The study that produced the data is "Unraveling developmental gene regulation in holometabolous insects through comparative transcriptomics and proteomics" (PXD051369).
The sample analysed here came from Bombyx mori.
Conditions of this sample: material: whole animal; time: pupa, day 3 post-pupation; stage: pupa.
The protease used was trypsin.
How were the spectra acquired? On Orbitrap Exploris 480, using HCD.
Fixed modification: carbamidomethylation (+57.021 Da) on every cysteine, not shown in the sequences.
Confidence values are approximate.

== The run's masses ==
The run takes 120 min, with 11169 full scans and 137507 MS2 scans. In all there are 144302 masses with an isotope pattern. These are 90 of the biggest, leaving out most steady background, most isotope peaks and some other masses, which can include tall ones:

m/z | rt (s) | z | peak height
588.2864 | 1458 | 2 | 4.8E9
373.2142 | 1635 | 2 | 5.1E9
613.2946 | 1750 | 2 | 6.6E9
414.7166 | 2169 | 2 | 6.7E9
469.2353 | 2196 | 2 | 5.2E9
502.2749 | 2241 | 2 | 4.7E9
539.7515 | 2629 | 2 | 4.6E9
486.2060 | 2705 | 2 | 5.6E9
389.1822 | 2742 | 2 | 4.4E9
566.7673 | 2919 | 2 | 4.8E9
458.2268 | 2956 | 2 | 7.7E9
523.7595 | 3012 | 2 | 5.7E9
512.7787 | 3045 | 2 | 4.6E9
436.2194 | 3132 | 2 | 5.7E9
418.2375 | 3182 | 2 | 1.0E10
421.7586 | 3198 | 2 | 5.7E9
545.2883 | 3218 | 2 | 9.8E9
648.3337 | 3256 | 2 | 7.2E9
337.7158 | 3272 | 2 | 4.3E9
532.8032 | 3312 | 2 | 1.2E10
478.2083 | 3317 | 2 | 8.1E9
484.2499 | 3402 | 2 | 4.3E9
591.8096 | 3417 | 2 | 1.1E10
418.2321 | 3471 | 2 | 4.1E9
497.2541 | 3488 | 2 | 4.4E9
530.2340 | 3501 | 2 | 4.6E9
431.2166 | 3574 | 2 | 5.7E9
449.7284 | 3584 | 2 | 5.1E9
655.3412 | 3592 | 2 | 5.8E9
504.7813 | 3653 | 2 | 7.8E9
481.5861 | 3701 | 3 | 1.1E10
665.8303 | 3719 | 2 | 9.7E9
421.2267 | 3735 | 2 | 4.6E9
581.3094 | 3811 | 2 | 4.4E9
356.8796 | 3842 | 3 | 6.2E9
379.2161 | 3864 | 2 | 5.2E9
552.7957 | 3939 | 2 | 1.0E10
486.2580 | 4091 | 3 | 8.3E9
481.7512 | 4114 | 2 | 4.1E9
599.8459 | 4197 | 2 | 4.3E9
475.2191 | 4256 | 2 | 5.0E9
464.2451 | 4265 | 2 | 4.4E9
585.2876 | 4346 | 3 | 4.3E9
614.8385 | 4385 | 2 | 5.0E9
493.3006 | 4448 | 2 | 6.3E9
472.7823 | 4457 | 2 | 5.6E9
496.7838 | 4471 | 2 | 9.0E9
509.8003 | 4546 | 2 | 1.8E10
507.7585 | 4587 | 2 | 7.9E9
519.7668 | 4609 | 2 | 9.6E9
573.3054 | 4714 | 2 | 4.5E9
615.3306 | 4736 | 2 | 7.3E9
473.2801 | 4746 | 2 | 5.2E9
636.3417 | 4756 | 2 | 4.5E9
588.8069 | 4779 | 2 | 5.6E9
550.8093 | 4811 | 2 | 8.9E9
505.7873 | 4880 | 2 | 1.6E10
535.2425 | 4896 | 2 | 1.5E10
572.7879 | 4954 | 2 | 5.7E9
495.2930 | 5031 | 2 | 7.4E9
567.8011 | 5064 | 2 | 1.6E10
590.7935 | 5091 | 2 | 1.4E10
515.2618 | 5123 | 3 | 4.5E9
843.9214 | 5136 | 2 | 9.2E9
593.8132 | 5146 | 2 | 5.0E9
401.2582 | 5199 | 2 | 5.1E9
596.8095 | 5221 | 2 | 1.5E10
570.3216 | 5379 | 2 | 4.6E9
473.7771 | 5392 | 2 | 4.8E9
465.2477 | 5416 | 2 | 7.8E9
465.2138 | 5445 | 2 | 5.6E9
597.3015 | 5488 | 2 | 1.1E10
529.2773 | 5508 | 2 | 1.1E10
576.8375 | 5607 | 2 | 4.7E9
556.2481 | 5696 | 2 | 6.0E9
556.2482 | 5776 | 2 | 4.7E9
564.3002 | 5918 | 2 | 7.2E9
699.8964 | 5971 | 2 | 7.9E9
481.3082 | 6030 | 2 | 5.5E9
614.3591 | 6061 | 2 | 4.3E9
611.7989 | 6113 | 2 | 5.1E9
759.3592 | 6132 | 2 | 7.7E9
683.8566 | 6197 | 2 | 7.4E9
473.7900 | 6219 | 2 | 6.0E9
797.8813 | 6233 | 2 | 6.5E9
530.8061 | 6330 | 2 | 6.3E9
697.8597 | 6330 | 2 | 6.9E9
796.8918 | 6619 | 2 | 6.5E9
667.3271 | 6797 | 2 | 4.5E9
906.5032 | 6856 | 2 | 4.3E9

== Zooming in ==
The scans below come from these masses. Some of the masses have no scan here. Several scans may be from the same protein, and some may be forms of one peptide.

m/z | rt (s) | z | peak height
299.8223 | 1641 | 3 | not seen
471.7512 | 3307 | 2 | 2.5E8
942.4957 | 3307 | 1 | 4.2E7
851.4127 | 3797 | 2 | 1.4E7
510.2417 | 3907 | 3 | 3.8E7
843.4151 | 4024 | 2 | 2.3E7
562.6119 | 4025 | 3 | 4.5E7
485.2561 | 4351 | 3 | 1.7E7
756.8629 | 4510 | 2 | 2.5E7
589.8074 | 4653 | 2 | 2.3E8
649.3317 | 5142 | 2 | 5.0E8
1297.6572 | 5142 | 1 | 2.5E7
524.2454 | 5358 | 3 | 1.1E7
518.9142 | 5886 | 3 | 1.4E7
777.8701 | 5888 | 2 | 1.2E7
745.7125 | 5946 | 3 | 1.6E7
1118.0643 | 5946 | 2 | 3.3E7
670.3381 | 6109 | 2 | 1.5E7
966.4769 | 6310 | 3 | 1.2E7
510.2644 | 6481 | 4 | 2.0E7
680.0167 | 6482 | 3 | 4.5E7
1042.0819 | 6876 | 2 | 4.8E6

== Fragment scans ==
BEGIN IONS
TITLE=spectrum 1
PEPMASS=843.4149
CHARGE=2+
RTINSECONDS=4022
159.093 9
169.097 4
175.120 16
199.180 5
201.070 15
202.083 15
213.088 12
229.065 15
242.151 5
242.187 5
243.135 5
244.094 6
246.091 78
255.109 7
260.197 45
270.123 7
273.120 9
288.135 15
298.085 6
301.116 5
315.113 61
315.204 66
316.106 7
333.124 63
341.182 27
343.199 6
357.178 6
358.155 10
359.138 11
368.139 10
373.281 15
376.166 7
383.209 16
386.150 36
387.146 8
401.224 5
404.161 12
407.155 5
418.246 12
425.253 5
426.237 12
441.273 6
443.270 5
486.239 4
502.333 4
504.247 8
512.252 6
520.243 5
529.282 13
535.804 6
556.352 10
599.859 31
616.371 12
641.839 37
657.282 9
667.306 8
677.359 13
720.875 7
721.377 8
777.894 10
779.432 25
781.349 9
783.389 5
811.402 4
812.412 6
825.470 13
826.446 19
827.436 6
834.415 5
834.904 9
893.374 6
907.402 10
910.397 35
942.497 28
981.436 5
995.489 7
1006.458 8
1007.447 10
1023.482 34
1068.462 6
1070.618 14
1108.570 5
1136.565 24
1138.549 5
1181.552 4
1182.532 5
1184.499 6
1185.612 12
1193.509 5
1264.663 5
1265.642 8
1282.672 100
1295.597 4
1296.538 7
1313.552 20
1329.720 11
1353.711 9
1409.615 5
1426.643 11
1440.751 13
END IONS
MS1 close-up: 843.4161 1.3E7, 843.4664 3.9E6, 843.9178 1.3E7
Match: MNSAPDKYYNELIK [0.99]
Identified fragments: y2 at 260.197; y3 at 373.281; y5 at 616.371; y6 at 779.432; y7 at 942.497; y8^2 at 535.804; y9 at 1185.612; y10 at 1282.672; y10^2 at 641.839; y11 at 1353.711; y11^2 at 677.359; y12 at 1440.751; y12^2 at 720.875; y13^2 at 777.894; b2 at 246.091; b3 at 333.124; b4 at 404.161; b8 at 907.402; b10 at 1184.499; b11 at 1313.552; b11^2 at 657.282; b12 at 1426.643; y2-H2O at 242.187; y10-H2O at 1264.663; y10-NH3 at 1265.642; b2-NH3 at 229.065; b3-H2O at 315.113; b4-H2O at 386.150; b11-NH3 at 1296.538; b12-NH3 at 1409.615; a4 at 376.166; precursor-H2O^2 at 834.415; precursor-NH3^2 at 834.904; internal-AP at 169.097; internal-NS at 202.083; internal-PD at 213.088; internal-EL at 243.135; internal-NE at 244.094; internal-NSA-H2O at 255.109; internal-NSA at 273.120; internal-PDK at 341.182; internal-NEL at 357.178; internal-YNE at 407.155; internal-PDKY at 504.247; internal-YNEL at 520.243; internal-PDKYY at 667.306; internal-PDKYYN at 781.349; y12^2 iso1 at 721.377

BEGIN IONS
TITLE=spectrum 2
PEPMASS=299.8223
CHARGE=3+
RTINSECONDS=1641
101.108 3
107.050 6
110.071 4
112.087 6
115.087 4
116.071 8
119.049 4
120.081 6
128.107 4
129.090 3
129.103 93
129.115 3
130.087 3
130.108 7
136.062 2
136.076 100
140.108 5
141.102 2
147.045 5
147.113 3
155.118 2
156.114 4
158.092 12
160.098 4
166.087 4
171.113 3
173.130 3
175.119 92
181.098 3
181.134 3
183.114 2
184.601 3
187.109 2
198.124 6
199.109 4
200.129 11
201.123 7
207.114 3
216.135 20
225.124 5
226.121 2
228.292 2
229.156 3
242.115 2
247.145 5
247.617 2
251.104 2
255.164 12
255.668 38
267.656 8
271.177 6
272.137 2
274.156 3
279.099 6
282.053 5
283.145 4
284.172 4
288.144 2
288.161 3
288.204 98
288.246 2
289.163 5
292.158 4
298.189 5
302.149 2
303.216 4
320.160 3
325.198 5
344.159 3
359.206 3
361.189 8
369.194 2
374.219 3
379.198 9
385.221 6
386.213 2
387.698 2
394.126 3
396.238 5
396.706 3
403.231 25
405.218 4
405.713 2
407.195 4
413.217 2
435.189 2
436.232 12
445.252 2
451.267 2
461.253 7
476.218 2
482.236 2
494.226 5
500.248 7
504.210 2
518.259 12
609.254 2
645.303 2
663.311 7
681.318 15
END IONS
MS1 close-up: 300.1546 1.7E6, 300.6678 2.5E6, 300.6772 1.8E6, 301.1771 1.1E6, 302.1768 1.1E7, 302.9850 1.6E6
Match: SKYDDLR picked at isotope +1 [0.99]
Identified fragments: y1 at 175.119; y2 at 288.204; y3 at 403.231; y4 at 518.259; y5 at 681.318; b2 at 216.135; b3 at 379.198; b4 at 494.226; b4^2 at 247.617; b5 at 609.254; y1-NH3 at 158.092; y2-NH3 at 271.177; y3-H2O at 385.221; y4-H2O at 500.248; y5-H2O at 663.311; b2-H2O at 198.124; b2-NH3 at 199.109; b3-H2O at 361.189; b3-H2O^2 at 181.098; b4-H2O at 476.218; internal-YD-CO at 251.104; internal-YD at 279.099; internal-YDD at 394.126; internal-KYD at 407.195; imm. K at 101.108; imm. R-NH3 at 112.087; imm. R at 129.115; imm. Y at 136.076

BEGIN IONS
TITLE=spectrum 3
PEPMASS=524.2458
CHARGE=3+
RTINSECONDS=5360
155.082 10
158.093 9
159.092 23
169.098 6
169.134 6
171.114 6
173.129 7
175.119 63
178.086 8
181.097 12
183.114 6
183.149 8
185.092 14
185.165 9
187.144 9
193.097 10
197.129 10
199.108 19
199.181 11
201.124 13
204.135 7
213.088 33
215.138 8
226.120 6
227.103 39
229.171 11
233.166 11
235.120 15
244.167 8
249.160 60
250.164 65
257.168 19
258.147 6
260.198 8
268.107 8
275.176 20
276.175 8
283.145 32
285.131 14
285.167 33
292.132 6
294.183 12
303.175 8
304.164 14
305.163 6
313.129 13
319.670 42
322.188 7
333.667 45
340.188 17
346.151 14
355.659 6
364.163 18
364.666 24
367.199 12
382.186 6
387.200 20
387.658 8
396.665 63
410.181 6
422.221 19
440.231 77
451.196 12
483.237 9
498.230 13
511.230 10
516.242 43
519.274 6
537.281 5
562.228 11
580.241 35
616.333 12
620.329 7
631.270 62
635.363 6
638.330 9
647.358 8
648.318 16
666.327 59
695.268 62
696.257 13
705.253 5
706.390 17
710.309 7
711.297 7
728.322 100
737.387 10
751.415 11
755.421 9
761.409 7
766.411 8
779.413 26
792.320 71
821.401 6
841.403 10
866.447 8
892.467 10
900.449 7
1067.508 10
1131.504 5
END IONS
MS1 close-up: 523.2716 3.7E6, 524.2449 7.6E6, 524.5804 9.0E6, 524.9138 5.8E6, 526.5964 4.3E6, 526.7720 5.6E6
Match: [+42.0106]-LFHPELPDEM[+15.9949]ER [0.85]
Identified fragments: y1 at 175.119; y2 at 304.164; y3 at 451.196; y4 at 580.241; y5 at 695.268; y6 at 792.320; y6^2 at 396.665; y9 at 1131.504; b2 at 303.175; b3 at 440.231; b4 at 537.281; b5 at 666.327; b5^2 at 333.667; b6 at 779.413; y1-NH3 at 158.093; y3-CH4SO at 387.200; y4-CH4SO at 516.242; y4-H2O at 562.228; y5-CH4SO at 631.270; y6-CH4SO at 728.322; y6-CH4SO^2 at 364.666; y6-H2O^2 at 387.658; y7-CH4SO at 841.403; y9-CH4SO at 1067.508; b3-H2O at 422.221; b4-H2O at 519.274; b5-H2O at 648.318; a2 at 275.176; a5 at 638.330; a6 at 751.415; internal-PEL at 340.188; internal-HPE-H2O at 346.151; internal-HPE at 364.163; internal-FHP at 382.186; internal-FHPE at 511.230

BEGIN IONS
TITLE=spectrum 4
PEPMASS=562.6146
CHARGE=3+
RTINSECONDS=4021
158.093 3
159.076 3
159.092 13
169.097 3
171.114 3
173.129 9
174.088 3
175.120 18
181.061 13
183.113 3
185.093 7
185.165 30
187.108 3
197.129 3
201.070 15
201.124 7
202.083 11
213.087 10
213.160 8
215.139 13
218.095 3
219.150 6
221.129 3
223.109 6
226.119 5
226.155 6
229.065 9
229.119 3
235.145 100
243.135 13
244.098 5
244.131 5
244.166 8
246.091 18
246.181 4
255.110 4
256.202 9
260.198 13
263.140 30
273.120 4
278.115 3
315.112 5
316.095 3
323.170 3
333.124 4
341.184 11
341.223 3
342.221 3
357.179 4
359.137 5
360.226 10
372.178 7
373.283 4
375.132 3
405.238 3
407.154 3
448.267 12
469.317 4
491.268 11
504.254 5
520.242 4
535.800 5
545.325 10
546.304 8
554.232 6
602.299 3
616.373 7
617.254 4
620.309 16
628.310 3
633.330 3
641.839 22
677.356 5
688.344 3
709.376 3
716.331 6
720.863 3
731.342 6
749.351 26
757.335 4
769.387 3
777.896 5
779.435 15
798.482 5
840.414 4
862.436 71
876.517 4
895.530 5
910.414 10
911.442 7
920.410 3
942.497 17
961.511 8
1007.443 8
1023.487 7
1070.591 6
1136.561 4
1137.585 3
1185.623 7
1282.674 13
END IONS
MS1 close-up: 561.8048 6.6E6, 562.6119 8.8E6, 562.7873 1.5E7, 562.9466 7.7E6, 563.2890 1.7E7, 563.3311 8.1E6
Same neutral mass as scan 1, in a different charge state and at about the same time. The peaks in common include that scan's y6, y7, y8^2, y9, y10, y10^2, y11^2 and y13^2.
Match: MNSAPDKYYNELIK [0.99]
Identified fragments: y2 at 260.198; y3 at 373.283; y5 at 616.373; y6 at 779.435; y7 at 942.497; y8 at 1070.591; y8^2 at 535.800; y9 at 1185.623; y10 at 1282.674; y10^2 at 641.839; y11^2 at 677.356; y13^2 at 777.896; b2 at 246.091; b3 at 333.124; y10-NH3^2 at 633.330; y13-NH3^2 at 769.387; b2-NH3 at 229.065; b3-H2O at 315.112; b3-NH3 at 316.095; a2 at 218.095
Apparently also in the isolation window: YVLEEMNVK (2+, m/z 562.79): y2 at 246.181; b2 at 263.140; y3 at 360.226; y4 at 491.268; y5 at 620.309; y6 at 749.351; y7 at 862.436; y8 at 961.511

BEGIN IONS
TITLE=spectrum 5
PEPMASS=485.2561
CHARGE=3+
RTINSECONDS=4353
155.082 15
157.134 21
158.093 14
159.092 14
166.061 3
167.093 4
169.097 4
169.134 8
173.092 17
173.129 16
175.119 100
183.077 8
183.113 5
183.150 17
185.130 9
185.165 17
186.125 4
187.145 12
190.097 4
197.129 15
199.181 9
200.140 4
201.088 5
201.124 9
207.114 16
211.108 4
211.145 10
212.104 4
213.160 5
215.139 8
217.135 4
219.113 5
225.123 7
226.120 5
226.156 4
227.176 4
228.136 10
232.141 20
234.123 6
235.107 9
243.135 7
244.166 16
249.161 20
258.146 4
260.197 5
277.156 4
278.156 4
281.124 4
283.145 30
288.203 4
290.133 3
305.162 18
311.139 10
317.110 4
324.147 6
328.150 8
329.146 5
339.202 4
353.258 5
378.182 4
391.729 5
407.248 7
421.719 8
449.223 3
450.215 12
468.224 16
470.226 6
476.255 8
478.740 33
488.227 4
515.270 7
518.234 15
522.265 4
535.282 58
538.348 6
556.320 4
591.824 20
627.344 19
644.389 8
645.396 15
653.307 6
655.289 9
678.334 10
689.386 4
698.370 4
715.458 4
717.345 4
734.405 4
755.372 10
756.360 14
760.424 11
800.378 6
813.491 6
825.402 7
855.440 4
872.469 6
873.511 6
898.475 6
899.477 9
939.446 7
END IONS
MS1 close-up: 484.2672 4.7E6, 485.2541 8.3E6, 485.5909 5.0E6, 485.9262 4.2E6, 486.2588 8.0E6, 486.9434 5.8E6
Match: EAALLNFYSNRR [0.99]
Identified fragments: y1 at 175.119; y6^2 at 421.719; y7^2 at 478.740; y8^2 at 535.282; y9^2 at 591.824; y10^2 at 627.344; b2 at 201.088; y1-NH3 at 158.093; y4-NH3 at 515.270; y5-NH3 at 678.334; y6-NH3 at 825.402; y7-NH3 at 939.446; y7-NH3^2 at 470.226; b2-H2O at 183.077; a2 at 173.092

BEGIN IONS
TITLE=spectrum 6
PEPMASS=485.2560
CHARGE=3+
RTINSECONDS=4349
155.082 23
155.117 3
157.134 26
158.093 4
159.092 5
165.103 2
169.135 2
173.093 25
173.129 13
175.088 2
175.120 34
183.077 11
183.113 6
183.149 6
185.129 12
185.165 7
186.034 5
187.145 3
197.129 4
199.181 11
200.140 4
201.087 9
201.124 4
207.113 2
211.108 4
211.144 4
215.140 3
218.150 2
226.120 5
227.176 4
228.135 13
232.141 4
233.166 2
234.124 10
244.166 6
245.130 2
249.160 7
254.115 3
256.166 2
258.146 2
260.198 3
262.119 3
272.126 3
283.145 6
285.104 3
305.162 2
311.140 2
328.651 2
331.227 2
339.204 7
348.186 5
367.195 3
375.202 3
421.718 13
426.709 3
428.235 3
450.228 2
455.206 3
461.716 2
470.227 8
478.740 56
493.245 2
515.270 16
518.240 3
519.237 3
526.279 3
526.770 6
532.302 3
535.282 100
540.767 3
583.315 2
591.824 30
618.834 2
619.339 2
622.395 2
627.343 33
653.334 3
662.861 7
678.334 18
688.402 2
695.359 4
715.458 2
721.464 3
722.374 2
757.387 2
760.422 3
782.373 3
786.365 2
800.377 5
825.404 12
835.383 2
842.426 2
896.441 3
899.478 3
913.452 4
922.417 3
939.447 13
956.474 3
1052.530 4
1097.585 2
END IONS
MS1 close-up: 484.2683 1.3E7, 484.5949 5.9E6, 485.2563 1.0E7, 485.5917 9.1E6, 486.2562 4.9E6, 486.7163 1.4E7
The same precursor as scan 5 and at about the same time. Shared peaks include scan 5's b2, y1, y6^2, y7^2, y8^2, y9^2 and y10^2.
Match: EAALLNFYSNRR [0.99]
Identified fragments: y1 at 175.120; y4 at 532.302; y5 at 695.359; y5^2 at 348.186; y6 at 842.426; y6^2 at 421.718; y7 at 956.474; y7^2 at 478.740; y8^2 at 535.282; y9^2 at 591.824; y10^2 at 627.343; y11^2 at 662.861; b2 at 201.087; b3 at 272.126; y1-NH3 at 158.093; y3-NH3 at 428.235; y4-NH3 at 515.270; y5-NH3 at 678.334; y6-NH3 at 825.404; y7-NH3 at 939.447; y7-NH3^2 at 470.227; y8-NH3 at 1052.530; y8-H2O^2 at 526.279; y8-NH3^2 at 526.770; y9-NH3^2 at 583.315; y10-NH3^2 at 618.834; b2-H2O at 183.077; b3-H2O at 254.115; b4-H2O at 367.195; a2 at 173.093; internal-AL-CO at 157.134; internal-AL at 185.129; internal-LL-CO at 199.181; internal-LN-CO at 200.140; internal-LL at 227.176; internal-LN at 228.135; internal-NF-CO at 234.124; internal-AAL at 256.166; internal-NF at 262.119; internal-FY-CO at 283.145; internal-FY at 311.140; internal-LNF at 375.202; y10-NH3^2 iso1 at 619.339

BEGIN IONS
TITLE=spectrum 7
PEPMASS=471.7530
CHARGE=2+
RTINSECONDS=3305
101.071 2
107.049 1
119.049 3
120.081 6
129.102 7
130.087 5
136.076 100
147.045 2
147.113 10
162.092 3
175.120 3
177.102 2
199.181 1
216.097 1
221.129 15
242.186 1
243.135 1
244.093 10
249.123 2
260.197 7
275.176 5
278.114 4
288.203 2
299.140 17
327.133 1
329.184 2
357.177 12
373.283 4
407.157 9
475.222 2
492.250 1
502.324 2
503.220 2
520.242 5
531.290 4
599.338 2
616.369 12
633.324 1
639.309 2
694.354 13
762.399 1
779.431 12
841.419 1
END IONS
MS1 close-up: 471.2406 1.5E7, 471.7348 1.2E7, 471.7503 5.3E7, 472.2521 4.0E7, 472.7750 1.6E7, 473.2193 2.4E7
Compared with scan 1, this peptide measures about 743.32 Da lighter. Recurring here: scan 1's y2, y3, y5 and y6.
Match: YYNELIK [0.99]
Identified fragments: y1 at 147.113; y2 at 260.197; y3 at 373.283; y4 at 502.324; y5 at 616.369; y6 at 779.431; b2 at 327.133; y1-H2O at 129.102; y1-NH3 at 130.087; y2-H2O at 242.186; y5-NH3 at 599.338; y6-NH3 at 762.399; a2 at 299.140; internal-NE-CO at 216.097; internal-EL at 243.135; internal-NE at 244.093; internal-YN at 278.114; internal-NEL at 357.177; internal-YNE at 407.157; internal-YNEL at 520.242; imm. Y at 136.076

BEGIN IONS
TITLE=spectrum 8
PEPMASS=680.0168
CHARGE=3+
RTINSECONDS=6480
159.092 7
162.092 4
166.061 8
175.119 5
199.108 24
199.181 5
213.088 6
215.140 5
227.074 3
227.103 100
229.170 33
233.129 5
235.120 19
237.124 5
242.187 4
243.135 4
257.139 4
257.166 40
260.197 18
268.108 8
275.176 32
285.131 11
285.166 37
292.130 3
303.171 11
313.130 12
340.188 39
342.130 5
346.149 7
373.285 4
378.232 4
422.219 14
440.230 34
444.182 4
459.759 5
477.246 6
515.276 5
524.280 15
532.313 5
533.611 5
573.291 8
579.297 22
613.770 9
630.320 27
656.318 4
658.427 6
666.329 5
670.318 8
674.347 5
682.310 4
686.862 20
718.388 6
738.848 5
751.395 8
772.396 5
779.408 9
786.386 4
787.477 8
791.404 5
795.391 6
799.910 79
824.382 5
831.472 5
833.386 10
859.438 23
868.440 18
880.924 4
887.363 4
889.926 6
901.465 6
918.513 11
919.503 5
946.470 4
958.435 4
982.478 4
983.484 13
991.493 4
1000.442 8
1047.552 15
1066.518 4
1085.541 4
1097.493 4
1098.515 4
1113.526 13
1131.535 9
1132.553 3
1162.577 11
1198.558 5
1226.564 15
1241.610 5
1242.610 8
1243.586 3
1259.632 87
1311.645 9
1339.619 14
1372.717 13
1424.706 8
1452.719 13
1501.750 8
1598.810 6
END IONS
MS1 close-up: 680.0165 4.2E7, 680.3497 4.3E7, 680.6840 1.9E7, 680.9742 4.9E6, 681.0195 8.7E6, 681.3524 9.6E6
Compared with scan 3, this peptide measures about 467.31 Da heavier. Recurring here: that scan's b2, b3, b5 and b6. Shifted by that mass, divided by the ion's charge: scan 3's y3 to 918.513 (y7 here), y4 to 1047.552 (y8 here), y5 to 1162.577 (y9 here), y6 to 1259.632 (y10 here), y6^2 to 630.320 (y10^2 here).
Match: [+42.0106]-LFHPELPDEMEREILK [0.70]
Identified fragments: y2 at 260.197; y3 at 373.285; y5 at 658.427; y6 at 787.477; y7 at 918.513; y7^2 at 459.759; y8 at 1047.552; y8^2 at 524.280; y9 at 1162.577; y10 at 1259.632; y10^2 at 630.320; y11 at 1372.717; y11^2 at 686.862; y12 at 1501.750; y13 at 1598.810; y13^2 at 799.910; y13^3 at 533.611; y14^2 at 868.440; y14^3 at 579.297; b2 at 303.171; b3 at 440.230; b5 at 666.329; b6 at 779.408; b8 at 991.493; b13^2 at 833.386; b14^2 at 889.926; b15^2 at 946.470; y2-H2O at 242.187; y8-H2O^2 at 515.276; y10-NH3 at 1242.610; y13-NH3^2 at 791.404; y14-H2O^2 at 859.438; b3-H2O at 422.219; b13-H2O^2 at 824.382; b14-H2O^2 at 880.924; a2 at 275.176; precursor-NH3^3 at 674.347; internal-PE-CO at 199.108; internal-PD at 213.088; internal-EL-CO at 215.140; internal-PE at 227.103; internal-HP at 235.120; internal-EL at 243.135; internal-PEL at 340.188; internal-PDE at 342.130; internal-HPEL at 477.246

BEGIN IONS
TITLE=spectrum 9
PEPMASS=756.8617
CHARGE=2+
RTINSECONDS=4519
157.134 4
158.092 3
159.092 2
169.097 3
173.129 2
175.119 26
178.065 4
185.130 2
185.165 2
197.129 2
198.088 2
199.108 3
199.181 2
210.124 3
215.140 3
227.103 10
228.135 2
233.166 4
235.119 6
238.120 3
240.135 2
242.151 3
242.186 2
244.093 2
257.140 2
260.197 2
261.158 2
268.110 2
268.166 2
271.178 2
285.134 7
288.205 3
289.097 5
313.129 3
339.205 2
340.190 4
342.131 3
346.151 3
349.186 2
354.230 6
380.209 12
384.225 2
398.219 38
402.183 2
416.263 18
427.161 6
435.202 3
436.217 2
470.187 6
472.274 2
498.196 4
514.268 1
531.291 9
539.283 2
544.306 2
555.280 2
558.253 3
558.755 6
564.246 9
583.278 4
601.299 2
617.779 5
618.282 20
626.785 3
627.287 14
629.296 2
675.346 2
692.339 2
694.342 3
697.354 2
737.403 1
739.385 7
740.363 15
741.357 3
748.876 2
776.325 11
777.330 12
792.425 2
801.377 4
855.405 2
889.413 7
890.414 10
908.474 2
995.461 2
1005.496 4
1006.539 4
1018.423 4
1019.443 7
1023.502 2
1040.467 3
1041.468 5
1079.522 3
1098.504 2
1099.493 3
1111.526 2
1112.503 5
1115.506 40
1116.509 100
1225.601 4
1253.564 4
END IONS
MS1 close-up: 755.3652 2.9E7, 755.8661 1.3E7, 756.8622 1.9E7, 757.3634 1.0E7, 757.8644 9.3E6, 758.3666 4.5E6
Match: LFHPELPDEMER [0.99]
Identified fragments: y1 at 175.119; y3 at 435.202; y4 at 564.246; y6 at 776.325; y7 at 889.413; y9 at 1115.506; y9^2 at 558.253; y10^2 at 626.785; b2 at 261.158; b3 at 398.219; b6 at 737.403; y1-NH3 at 158.092; y10-H2O^2 at 617.779; b3-H2O at 380.209; a2 at 233.166; internal-PEL at 340.190; internal-PDE at 342.131

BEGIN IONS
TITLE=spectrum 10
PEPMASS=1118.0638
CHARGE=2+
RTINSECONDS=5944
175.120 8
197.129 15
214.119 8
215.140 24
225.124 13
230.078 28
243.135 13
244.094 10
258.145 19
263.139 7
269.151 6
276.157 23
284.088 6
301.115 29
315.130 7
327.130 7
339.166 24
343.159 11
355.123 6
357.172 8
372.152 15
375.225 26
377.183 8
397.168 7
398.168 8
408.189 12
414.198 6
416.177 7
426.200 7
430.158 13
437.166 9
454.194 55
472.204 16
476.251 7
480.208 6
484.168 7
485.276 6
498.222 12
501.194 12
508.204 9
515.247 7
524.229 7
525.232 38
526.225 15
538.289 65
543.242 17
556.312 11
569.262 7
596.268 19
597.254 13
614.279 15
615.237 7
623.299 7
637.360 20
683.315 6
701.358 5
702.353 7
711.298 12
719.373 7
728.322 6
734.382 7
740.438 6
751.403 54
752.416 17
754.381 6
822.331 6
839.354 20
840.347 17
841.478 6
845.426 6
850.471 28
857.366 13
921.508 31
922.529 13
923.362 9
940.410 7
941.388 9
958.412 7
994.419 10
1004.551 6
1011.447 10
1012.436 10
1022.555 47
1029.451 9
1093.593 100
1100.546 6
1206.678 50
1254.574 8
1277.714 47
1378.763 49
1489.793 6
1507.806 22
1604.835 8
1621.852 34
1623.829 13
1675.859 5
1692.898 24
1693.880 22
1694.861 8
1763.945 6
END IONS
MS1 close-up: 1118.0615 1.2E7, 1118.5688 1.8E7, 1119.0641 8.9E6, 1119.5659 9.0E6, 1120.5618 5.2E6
Match: ELNDAANETAIATAVNVYVEK [0.99]
Identified fragments: y2 at 276.157; y3 at 375.225; y4 at 538.289; y5 at 637.360; y6 at 751.403; y7 at 850.471; y8 at 921.508; y9 at 1022.555; y10 at 1093.593; y11 at 1206.678; y12 at 1277.714; y13 at 1378.763; y14 at 1507.806; y15 at 1621.852; y16 at 1692.898; b2 at 243.135; b4 at 472.204; b5 at 543.242; b6 at 614.279; b7 at 728.322; b8 at 857.366; b9 at 958.412; b10 at 1029.451; y2-H2O at 258.145; y9-H2O at 1004.551; y14-H2O at 1489.793; y15-NH3 at 1604.835; y16-NH3 at 1675.859; b2-H2O at 225.124; b3-H2O at 339.166; b4-H2O at 454.194; b5-H2O at 525.232; b6-H2O at 596.268; b6-NH3 at 597.254; b7-NH3 at 711.298; b8-H2O at 839.354; b8-NH3 at 840.347; b9-H2O at 940.410; b9-NH3 at 941.388; b10-H2O at 1011.447; a2 at 215.140; a5 at 515.247; internal-VN at 214.119; internal-ND at 230.078; internal-NE at 244.094; internal-VY at 263.139; internal-NDA at 301.115; internal-ANE at 315.130; internal-NDAA at 372.152; internal-NVY at 377.183; internal-LNDA at 414.198; internal-ANET at 416.177; internal-VNVY at 476.251

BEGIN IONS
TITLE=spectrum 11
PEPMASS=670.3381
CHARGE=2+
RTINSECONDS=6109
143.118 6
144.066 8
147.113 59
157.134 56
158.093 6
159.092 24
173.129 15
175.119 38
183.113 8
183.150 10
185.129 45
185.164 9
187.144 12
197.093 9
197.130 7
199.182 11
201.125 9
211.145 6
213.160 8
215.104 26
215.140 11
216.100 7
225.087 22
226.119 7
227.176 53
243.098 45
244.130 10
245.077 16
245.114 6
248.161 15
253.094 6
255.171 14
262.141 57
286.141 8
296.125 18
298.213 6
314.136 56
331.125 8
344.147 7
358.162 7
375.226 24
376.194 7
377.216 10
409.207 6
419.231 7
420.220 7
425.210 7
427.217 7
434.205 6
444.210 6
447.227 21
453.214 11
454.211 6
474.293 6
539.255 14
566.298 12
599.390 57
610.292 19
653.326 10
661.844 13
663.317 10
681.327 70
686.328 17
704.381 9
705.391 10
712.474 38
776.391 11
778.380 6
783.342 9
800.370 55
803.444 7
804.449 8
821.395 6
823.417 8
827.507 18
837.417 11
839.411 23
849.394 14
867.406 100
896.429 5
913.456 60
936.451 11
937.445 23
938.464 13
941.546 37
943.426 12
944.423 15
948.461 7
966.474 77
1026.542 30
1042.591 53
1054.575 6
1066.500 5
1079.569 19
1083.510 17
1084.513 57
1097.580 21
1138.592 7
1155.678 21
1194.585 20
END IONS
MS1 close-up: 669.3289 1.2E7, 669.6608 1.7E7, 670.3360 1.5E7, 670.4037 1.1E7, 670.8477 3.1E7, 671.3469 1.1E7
Match: [+42.0106]-EAALLNFYSNR [0.60]
Identified fragments: y1 at 175.119; y3 at 376.194; y4 at 539.255; y5 at 686.328; y6 at 800.370; y7 at 913.456; y8 at 1026.542; y9 at 1097.580; b2 at 243.098; b3 at 314.136; b4 at 427.217; y1-NH3 at 158.093; y6-NH3 at 783.342; y7-NH3 at 896.429; y9-H2O at 1079.569; b2-H2O at 225.087; b3-H2O at 296.125; b4-H2O at 409.207; a1 at 144.066; a2 at 215.104; a3 at 286.141; internal-ALL at 298.213

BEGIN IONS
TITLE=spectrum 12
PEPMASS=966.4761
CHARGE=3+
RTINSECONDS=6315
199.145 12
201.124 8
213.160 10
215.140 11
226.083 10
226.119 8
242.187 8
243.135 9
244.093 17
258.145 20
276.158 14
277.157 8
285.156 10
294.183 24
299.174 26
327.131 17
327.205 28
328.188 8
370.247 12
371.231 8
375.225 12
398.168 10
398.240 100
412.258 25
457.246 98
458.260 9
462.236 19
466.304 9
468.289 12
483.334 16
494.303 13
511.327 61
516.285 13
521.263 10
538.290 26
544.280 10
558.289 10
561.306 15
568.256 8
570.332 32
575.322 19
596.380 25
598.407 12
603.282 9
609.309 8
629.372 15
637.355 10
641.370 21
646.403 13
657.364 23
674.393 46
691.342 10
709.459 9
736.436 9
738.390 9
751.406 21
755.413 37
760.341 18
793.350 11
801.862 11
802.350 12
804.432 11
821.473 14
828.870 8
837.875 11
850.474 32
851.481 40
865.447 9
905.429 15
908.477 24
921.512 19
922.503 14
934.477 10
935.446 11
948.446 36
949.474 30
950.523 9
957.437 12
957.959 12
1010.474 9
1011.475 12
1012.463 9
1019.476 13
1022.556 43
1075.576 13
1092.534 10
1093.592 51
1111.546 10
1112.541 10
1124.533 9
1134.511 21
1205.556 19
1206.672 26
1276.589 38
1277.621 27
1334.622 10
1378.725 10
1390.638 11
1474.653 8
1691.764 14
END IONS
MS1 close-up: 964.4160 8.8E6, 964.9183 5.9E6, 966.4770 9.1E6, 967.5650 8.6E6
Compared with scan 10, this peptide measures about 662.29 Da heavier. The peaks in common include scan 10's y4, y5, y6, y7, y8, y9, y10 and y11. Shifted by that mass: scan 10's b2 to 905.429 (b7 here), b4 to 1134.511 (b9 here), b5 to 1205.556 (b10 here), b6 to 1276.589 (b11 here), b7 to 1390.638 (b12 here).
Match: YDDLRELNDAANETAIATAVNVYVEK [0.99]
Identified fragments: y2 at 276.158; y3 at 375.225; y4 at 538.290; y5 at 637.355; y6 at 751.406; y7 at 850.474; y8 at 921.512; y9 at 1022.556; y10 at 1093.592; y11 at 1206.672; b7 at 905.429; b8 at 1019.476; b9 at 1134.511; b10 at 1205.556; b10^2 at 603.282; b11 at 1276.589; b12 at 1390.638; b13^2 at 760.341; b15 at 1691.764; y2-H2O at 258.145; y4-NH3 at 521.263; y10-H2O at 1075.576; b14-H2O^2 at 801.862; b14-NH3^2 at 802.350; b15-NH3^2 at 837.875; internal-AVN at 285.156

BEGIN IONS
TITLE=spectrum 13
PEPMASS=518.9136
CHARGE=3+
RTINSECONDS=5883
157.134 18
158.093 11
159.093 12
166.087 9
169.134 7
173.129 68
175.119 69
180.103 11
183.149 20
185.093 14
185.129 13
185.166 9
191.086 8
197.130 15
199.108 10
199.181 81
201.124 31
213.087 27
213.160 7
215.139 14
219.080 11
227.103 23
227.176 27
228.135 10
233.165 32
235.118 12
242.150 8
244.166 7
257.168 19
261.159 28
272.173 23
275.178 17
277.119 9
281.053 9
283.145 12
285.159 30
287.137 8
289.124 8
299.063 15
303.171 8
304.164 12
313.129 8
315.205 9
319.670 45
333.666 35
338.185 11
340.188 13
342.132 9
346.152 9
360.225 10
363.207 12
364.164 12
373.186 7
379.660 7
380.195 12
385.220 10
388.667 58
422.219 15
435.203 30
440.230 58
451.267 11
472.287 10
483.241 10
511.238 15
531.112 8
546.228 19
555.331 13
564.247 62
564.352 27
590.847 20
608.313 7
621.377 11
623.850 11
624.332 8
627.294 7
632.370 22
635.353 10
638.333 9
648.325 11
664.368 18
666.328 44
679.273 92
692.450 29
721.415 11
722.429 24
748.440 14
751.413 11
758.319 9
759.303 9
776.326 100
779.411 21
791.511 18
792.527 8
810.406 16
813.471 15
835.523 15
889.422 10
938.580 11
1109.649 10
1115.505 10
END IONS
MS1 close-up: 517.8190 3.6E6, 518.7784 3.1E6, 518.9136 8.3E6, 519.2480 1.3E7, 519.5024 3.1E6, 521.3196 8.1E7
Against scan 3, the neutral mass is about 16.00 Da lighter. Recurring here: that scan's b2, b3, b5, b5^2, b6, y1 and y2. Moved by the same mass, divided by the ion's charge: that scan's y3 to 435.203, y4 to 564.247, y5 to 679.273, y6 to 776.326, y6^2 to 388.667.
Match: [+42.0106]-LFHPELPDEMER [0.85]
Identified fragments: y1 at 175.119; y2 at 304.164; y3 at 435.203; y4 at 564.247; y5 at 679.273; y6 at 776.326; y6^2 at 388.667; y9 at 1115.505; b2 at 303.171; b3 at 440.230; b5 at 666.328; b5^2 at 333.666; b6 at 779.411; y1-NH3 at 158.093; y2-NH3 at 287.137; y6-H2O at 758.319; y6-NH3 at 759.303; y6-H2O^2 at 379.660; b2-H2O at 285.159; b3-H2O at 422.219; a2 at 275.178; a5 at 638.333; a6 at 751.413; internal-PEL at 340.188; internal-PDE at 342.132; internal-HPE-H2O at 346.152; internal-HPE at 364.164

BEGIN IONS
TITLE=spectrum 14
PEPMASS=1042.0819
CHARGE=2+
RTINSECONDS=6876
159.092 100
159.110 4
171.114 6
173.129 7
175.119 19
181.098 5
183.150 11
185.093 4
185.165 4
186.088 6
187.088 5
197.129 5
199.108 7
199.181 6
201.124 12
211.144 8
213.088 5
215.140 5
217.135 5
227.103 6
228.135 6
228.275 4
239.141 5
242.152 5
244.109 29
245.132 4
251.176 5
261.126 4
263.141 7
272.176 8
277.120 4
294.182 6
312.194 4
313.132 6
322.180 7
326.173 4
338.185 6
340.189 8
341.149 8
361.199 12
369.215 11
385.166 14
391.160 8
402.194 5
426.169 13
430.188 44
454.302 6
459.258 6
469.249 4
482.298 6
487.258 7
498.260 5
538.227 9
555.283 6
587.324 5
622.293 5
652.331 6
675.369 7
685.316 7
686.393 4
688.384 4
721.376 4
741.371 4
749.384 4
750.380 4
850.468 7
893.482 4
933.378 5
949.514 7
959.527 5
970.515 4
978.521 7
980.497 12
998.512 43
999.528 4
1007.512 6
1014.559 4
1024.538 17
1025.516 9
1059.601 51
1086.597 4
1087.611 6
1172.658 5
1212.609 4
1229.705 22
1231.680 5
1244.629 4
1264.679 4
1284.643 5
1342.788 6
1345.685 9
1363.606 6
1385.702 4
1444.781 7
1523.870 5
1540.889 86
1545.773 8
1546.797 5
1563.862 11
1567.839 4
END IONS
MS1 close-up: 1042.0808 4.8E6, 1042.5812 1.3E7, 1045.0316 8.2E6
Match: GWWIPTLGIPYLVNLANR [0.98]
Identified fragments: y1 at 175.119; y5 at 587.324; y6 at 686.393; y9 at 1059.601; y10 at 1172.658; y11 at 1229.705; y12 at 1342.788; y14 at 1540.889; b2 at 244.109; b3 at 430.188; b6 at 741.371; y14-NH3 at 1523.870; b8-H2O at 893.482; a3 at 402.194; internal-LG at 171.114; internal-PT-H2O at 181.098; internal-IP-CO at 183.150; internal-AN at 186.088; internal-TL-H2O at 197.129; internal-PT at 199.108; internal-IP at 211.144; internal-TL at 215.140; internal-NL at 228.135; internal-PY at 261.126; internal-IPT-H2O at 294.182; internal-IPT at 312.194; internal-PTLG at 369.215; internal-PTLGI at 482.298; imm. W at 159.092

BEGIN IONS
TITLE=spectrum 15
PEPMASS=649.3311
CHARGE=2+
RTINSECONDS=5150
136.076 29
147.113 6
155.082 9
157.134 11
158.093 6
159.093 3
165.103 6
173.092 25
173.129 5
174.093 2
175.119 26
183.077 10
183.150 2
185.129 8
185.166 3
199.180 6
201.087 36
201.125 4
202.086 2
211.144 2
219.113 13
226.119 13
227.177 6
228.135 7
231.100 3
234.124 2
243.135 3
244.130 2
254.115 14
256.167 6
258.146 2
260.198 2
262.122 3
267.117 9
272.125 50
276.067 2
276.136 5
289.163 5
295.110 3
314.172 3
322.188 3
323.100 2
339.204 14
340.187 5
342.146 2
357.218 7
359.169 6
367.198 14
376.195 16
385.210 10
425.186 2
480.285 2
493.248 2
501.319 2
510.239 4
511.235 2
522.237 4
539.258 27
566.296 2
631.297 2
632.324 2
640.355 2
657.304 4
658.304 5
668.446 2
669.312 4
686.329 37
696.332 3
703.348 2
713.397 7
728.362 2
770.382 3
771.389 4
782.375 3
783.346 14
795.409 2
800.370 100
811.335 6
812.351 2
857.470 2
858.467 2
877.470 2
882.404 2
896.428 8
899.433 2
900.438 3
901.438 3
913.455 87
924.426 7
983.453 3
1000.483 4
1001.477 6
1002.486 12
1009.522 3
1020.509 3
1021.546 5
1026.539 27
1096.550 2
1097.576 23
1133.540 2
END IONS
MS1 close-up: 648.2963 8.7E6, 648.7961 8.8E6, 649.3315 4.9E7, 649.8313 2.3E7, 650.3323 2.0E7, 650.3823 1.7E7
Relative to scan 6, the neutral mass is about 156.10 Da lighter. Recurring here: that scan's b2, b3 and y1. Shifted by that mass: that scan's y4 to 376.195 (y3 here), y5 to 539.258 (y4 here), y6 to 686.329 (y5 here), y7 to 800.370 (y6 here).
Match: EAALLNFYSNR [0.99]
Identified fragments: y1 at 175.119; y2 at 289.163; y3 at 376.195; y4 at 539.258; y5 at 686.329; y6 at 800.370; y7 at 913.455; y8 at 1026.539; y9 at 1097.576; b2 at 201.087; b3 at 272.125; b4 at 385.210; y1-NH3 at 158.093; y3-NH3 at 359.169; y4-NH3 at 522.237; y6-NH3 at 783.346; y7-NH3 at 896.428; y8-NH3 at 1009.522; b2-H2O at 183.077; b3-H2O at 254.115; b4-H2O at 367.198; b5-H2O at 480.285; a2 at 173.092; a3 at 244.130; internal-AL-CO at 157.134; internal-AL at 185.129; internal-LL-CO at 199.180; internal-LL at 227.177; internal-LN at 228.135; internal-AAL at 256.167; internal-NFY at 425.186; imm. Y at 136.076

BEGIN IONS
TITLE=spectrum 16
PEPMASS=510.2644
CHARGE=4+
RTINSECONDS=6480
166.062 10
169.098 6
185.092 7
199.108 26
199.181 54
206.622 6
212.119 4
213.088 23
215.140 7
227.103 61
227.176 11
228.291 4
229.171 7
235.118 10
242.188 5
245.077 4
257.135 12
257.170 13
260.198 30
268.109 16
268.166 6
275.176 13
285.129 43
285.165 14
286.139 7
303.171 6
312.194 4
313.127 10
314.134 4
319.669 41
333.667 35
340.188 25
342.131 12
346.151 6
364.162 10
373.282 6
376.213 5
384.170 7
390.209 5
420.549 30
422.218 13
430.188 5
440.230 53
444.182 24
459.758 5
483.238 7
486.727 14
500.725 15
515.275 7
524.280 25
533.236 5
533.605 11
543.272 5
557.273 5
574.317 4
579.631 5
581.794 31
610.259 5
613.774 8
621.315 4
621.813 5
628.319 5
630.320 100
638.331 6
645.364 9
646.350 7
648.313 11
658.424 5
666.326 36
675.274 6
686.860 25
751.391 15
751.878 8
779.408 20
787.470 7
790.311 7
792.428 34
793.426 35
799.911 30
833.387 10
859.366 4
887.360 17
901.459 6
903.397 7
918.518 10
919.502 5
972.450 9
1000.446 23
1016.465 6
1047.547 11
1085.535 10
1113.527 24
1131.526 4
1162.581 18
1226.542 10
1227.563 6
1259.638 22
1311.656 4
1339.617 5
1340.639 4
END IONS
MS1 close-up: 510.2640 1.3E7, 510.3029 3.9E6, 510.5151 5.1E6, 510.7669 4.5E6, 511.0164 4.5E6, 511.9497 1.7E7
Against scan 13, the neutral mass is about 483.31 Da heavier. Recurring here: scan 13's b2, b3, b5, b5^2 and b6. Moved by the same mass: scan 13's y1 to 658.424 (y5 here), y2 to 787.470 (y6 here), y3 to 918.518 (y7 here), y4 to 1047.547 (y8 here), y5 to 1162.581 (y9 here).
Match: [+42.0106]-LFHPELPDEMEREILK [0.55]
Identified fragments: y2 at 260.198; y3 at 373.282; y5 at 658.424; y6 at 787.470; y7 at 918.518; y7^2 at 459.758; y8 at 1047.547; y8^2 at 524.280; y9 at 1162.581; y9^2 at 581.794; y10 at 1259.638; y10^2 at 630.320; y10^3 at 420.549; y11^2 at 686.860; y12^2 at 751.391; y13^2 at 799.911; y13^3 at 533.605; y15^3 at 628.319; b2 at 303.171; b3 at 440.230; b5 at 666.326; b5^2 at 333.667; b6 at 779.408; b6^2 at 390.209; b13^2 at 833.387; y2-H2O at 242.188; y8-H2O^2 at 515.275; y10-H2O^2 at 621.315; y10-NH3^2 at 621.813; b3-H2O at 422.218; b5-H2O at 648.313; a2 at 275.176; a5 at 638.331; internal-PD-CO at 185.092; internal-PE-CO at 199.108; internal-IL-CO at 199.181; internal-PD at 213.088; internal-PE at 227.103; internal-IL at 227.176; internal-HP at 235.118; internal-DE at 245.077; internal-PEL at 340.188; internal-PDE at 342.131; internal-HPE-H2O at 346.151; internal-HPE at 364.162

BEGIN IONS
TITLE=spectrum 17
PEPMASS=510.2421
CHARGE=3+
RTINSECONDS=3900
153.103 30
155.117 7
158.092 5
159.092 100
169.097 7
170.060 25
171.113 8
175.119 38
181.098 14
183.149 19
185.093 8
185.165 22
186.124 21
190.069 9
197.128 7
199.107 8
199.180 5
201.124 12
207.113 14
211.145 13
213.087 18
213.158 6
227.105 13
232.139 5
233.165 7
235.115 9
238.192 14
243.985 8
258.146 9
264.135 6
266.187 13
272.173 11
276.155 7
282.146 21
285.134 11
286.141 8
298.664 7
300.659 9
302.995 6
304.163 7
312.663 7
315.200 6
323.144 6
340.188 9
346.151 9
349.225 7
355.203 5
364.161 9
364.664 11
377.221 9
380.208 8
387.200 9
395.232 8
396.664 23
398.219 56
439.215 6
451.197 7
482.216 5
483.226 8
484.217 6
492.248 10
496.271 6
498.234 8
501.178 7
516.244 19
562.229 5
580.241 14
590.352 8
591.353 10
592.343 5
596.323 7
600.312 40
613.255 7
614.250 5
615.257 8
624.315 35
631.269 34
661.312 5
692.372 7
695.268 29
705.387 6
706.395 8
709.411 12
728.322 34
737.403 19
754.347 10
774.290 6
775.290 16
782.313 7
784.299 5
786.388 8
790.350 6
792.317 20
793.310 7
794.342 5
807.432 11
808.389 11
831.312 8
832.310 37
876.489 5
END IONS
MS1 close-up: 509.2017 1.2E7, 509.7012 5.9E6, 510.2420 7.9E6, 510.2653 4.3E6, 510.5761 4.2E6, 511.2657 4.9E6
Relative to scan 9, the neutral mass is about 16.00 Da heavier. Recurring here: that scan's b3, b6 and y1. Moved by the same mass: scan 9's y3 to 451.197, y4 to 580.241, y6 to 792.317.
Match: LFHPELPDEM[+15.9949]ER [0.99]
Identified fragments: y1 at 175.119; y2 at 304.163; y3 at 451.197; y4 at 580.241; y5 at 695.268; y6 at 792.317; y6^2 at 396.664; b3 at 398.219; b5 at 624.315; b5^2 at 312.663; b6 at 737.403; y1-NH3 at 158.092; y3-CH4SO at 387.200; y4-CH4SO at 516.244; y4-H2O at 562.229; y5-CH4SO at 631.269; y6-CH4SO at 728.322; y6-NH3 at 775.290; y6-CH4SO^2 at 364.664; b3-H2O at 380.208; a2 at 233.165; a5 at 596.323; internal-PEL at 340.188; internal-HPE-H2O at 346.151; internal-HPE at 364.161

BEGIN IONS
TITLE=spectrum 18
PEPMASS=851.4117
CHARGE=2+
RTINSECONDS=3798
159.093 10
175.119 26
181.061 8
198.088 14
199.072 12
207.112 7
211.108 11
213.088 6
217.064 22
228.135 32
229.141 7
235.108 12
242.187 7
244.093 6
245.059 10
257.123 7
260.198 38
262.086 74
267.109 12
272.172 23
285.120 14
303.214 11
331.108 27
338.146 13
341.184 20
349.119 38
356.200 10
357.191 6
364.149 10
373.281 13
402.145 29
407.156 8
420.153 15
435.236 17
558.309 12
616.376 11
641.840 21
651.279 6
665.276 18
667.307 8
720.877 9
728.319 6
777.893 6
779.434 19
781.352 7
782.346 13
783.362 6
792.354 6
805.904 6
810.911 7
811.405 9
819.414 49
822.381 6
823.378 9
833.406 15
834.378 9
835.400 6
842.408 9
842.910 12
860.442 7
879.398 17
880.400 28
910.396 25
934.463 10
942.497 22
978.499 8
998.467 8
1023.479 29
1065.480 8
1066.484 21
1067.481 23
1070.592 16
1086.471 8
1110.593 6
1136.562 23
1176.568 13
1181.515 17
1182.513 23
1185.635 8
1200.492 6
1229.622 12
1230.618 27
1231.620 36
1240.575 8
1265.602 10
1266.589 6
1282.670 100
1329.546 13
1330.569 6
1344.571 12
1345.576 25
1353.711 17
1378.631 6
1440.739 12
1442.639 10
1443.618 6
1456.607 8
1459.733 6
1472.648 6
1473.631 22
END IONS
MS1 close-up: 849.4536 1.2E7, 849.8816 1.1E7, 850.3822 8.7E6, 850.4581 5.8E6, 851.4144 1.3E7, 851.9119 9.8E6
Relative to scan 4, this peptide measures about 15.99 Da heavier. Shared peaks include that scan's y2, y3, y6, y7, y8, y10, y10^2 and y13^2. Moved by the same mass: that scan's b2 to 262.086, b3 to 349.119.
Match: M[+15.9949]NSAPDKYYNELIK [0.99]
Identified fragments: y2 at 260.198; y3 at 373.281; y6 at 779.434; y7 at 942.497; y8 at 1070.592; y10 at 1282.670; y10^2 at 641.840; y11 at 1353.711; y12 at 1440.739; y12^2 at 720.877; y13^2 at 777.893; b2 at 262.086; b3 at 349.119; b4 at 420.153; b9 at 1086.471; b10 at 1200.492; b11 at 1329.546; b11^2 at 665.276; b12 at 1442.639; y2-H2O at 242.187; b2-CH4SO at 198.088; b2-NH3 at 245.059; b3-CH4SO at 285.120; b3-H2O at 331.108; b4-H2O at 402.145; b12-CH4SO at 1378.631; precursor-CH4SO^2 at 819.414; precursor-H2O^2 at 842.408; precursor-NH3^2 at 842.910; internal-PDK at 341.184; internal-YNE at 407.156; internal-PDKYY at 667.307; internal-PDKYYN at 781.352
Apparently also in the isolation window: VQQYDWGGTNDYPR (2+, m/z 849.88): y1 at 175.119; b2 at 228.135; y2 at 272.172; y3 at 435.236; y7 at 822.381; y8 at 879.398; y9 at 1065.480

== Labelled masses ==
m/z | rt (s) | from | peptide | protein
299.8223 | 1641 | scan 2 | SKYDDLR picked at isotope +1 | GB1/RHD3-type G domain-containing protein (A0A8R2ANI8)
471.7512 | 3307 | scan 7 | YYNELIK | GB1/RHD3-type G domain-containing protein (A0A8R2ANI8)
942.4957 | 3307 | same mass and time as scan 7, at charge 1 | YYNELIK | GB1/RHD3-type G domain-containing protein (A0A8R2ANI8)
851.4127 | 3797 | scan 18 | M[+15.9949]NSAPDKYYNELIK | GB1/RHD3-type G domain-containing protein (A0A8R2ANI8)
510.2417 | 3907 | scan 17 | LFHPELPDEM[+15.9949]ER | GB1/RHD3-type G domain-containing protein (A0A8R2ANI8)
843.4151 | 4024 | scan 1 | MNSAPDKYYNELIK | GB1/RHD3-type G domain-containing protein (A0A8R2ANI8)
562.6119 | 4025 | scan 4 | MNSAPDKYYNELIK | GB1/RHD3-type G domain-containing protein (A0A8R2ANI8)
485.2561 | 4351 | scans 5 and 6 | EAALLNFYSNRR | GB1/RHD3-type G domain-containing protein (A0A8R2ANI8)
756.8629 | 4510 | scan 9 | LFHPELPDEMER | GB1/RHD3-type G domain-containing protein (A0A8R2ANI8)
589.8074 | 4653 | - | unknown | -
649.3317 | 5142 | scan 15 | EAALLNFYSNR | GB1/RHD3-type G domain-containing protein (A0A8R2ANI8)
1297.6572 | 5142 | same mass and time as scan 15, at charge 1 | EAALLNFYSNR | GB1/RHD3-type G domain-containing protein (A0A8R2ANI8)
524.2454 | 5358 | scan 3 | [+42.0106]-LFHPELPDEM[+15.9949]ER | GB1/RHD3-type G domain-containing protein (A0A8R2ANI8)
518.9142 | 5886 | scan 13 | [+42.0106]-LFHPELPDEMER | GB1/RHD3-type G domain-containing protein (A0A8R2ANI8)
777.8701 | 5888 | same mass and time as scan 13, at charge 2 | [+42.0106]-LFHPELPDEMER | GB1/RHD3-type G domain-containing protein (A0A8R2ANI8)
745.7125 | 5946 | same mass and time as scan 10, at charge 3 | ELNDAANETAIATAVNVYVEK | GB1/RHD3-type G domain-containing protein (A0A8R2ANI8)
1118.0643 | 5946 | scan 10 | ELNDAANETAIATAVNVYVEK | GB1/RHD3-type G domain-containing protein (A0A8R2ANI8)
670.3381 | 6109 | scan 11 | [+42.0106]-EAALLNFYSNR (uncertain) | GB1/RHD3-type G domain-containing protein (A0A8R2ANI8), if the peptide is right
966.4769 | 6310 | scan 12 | YDDLRELNDAANETAIATAVNVYVEK | GB1/RHD3-type G domain-containing protein (A0A8R2ANI8)
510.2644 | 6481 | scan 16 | [+42.0106]-LFHPELPDEMEREILK (uncertain) | GB1/RHD3-type G domain-containing protein (A0A8R2ANI8), if the peptide is right
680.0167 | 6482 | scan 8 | [+42.0106]-LFHPELPDEMEREILK (uncertain) | GB1/RHD3-type G domain-containing protein (A0A8R2ANI8), if the peptide is right
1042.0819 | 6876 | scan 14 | GWWIPTLGIPYLVNLANR | GB1/RHD3-type G domain-containing protein (A0A8R2ANI8)

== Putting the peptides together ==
- Scans 1, 2, 3, 4, 5, 6, 7, 9, 10, 12, 13, 14, 15, 17 and 18: 9 peptides of GB1/RHD3-type G domain-containing protein (101737960, A0A8R2ANI8). These scans cover residues 627-638, 647-674, 683-700, 709-720 and 723-736 of its 745 residues. Scans 8, 11 and 16 may belong here too.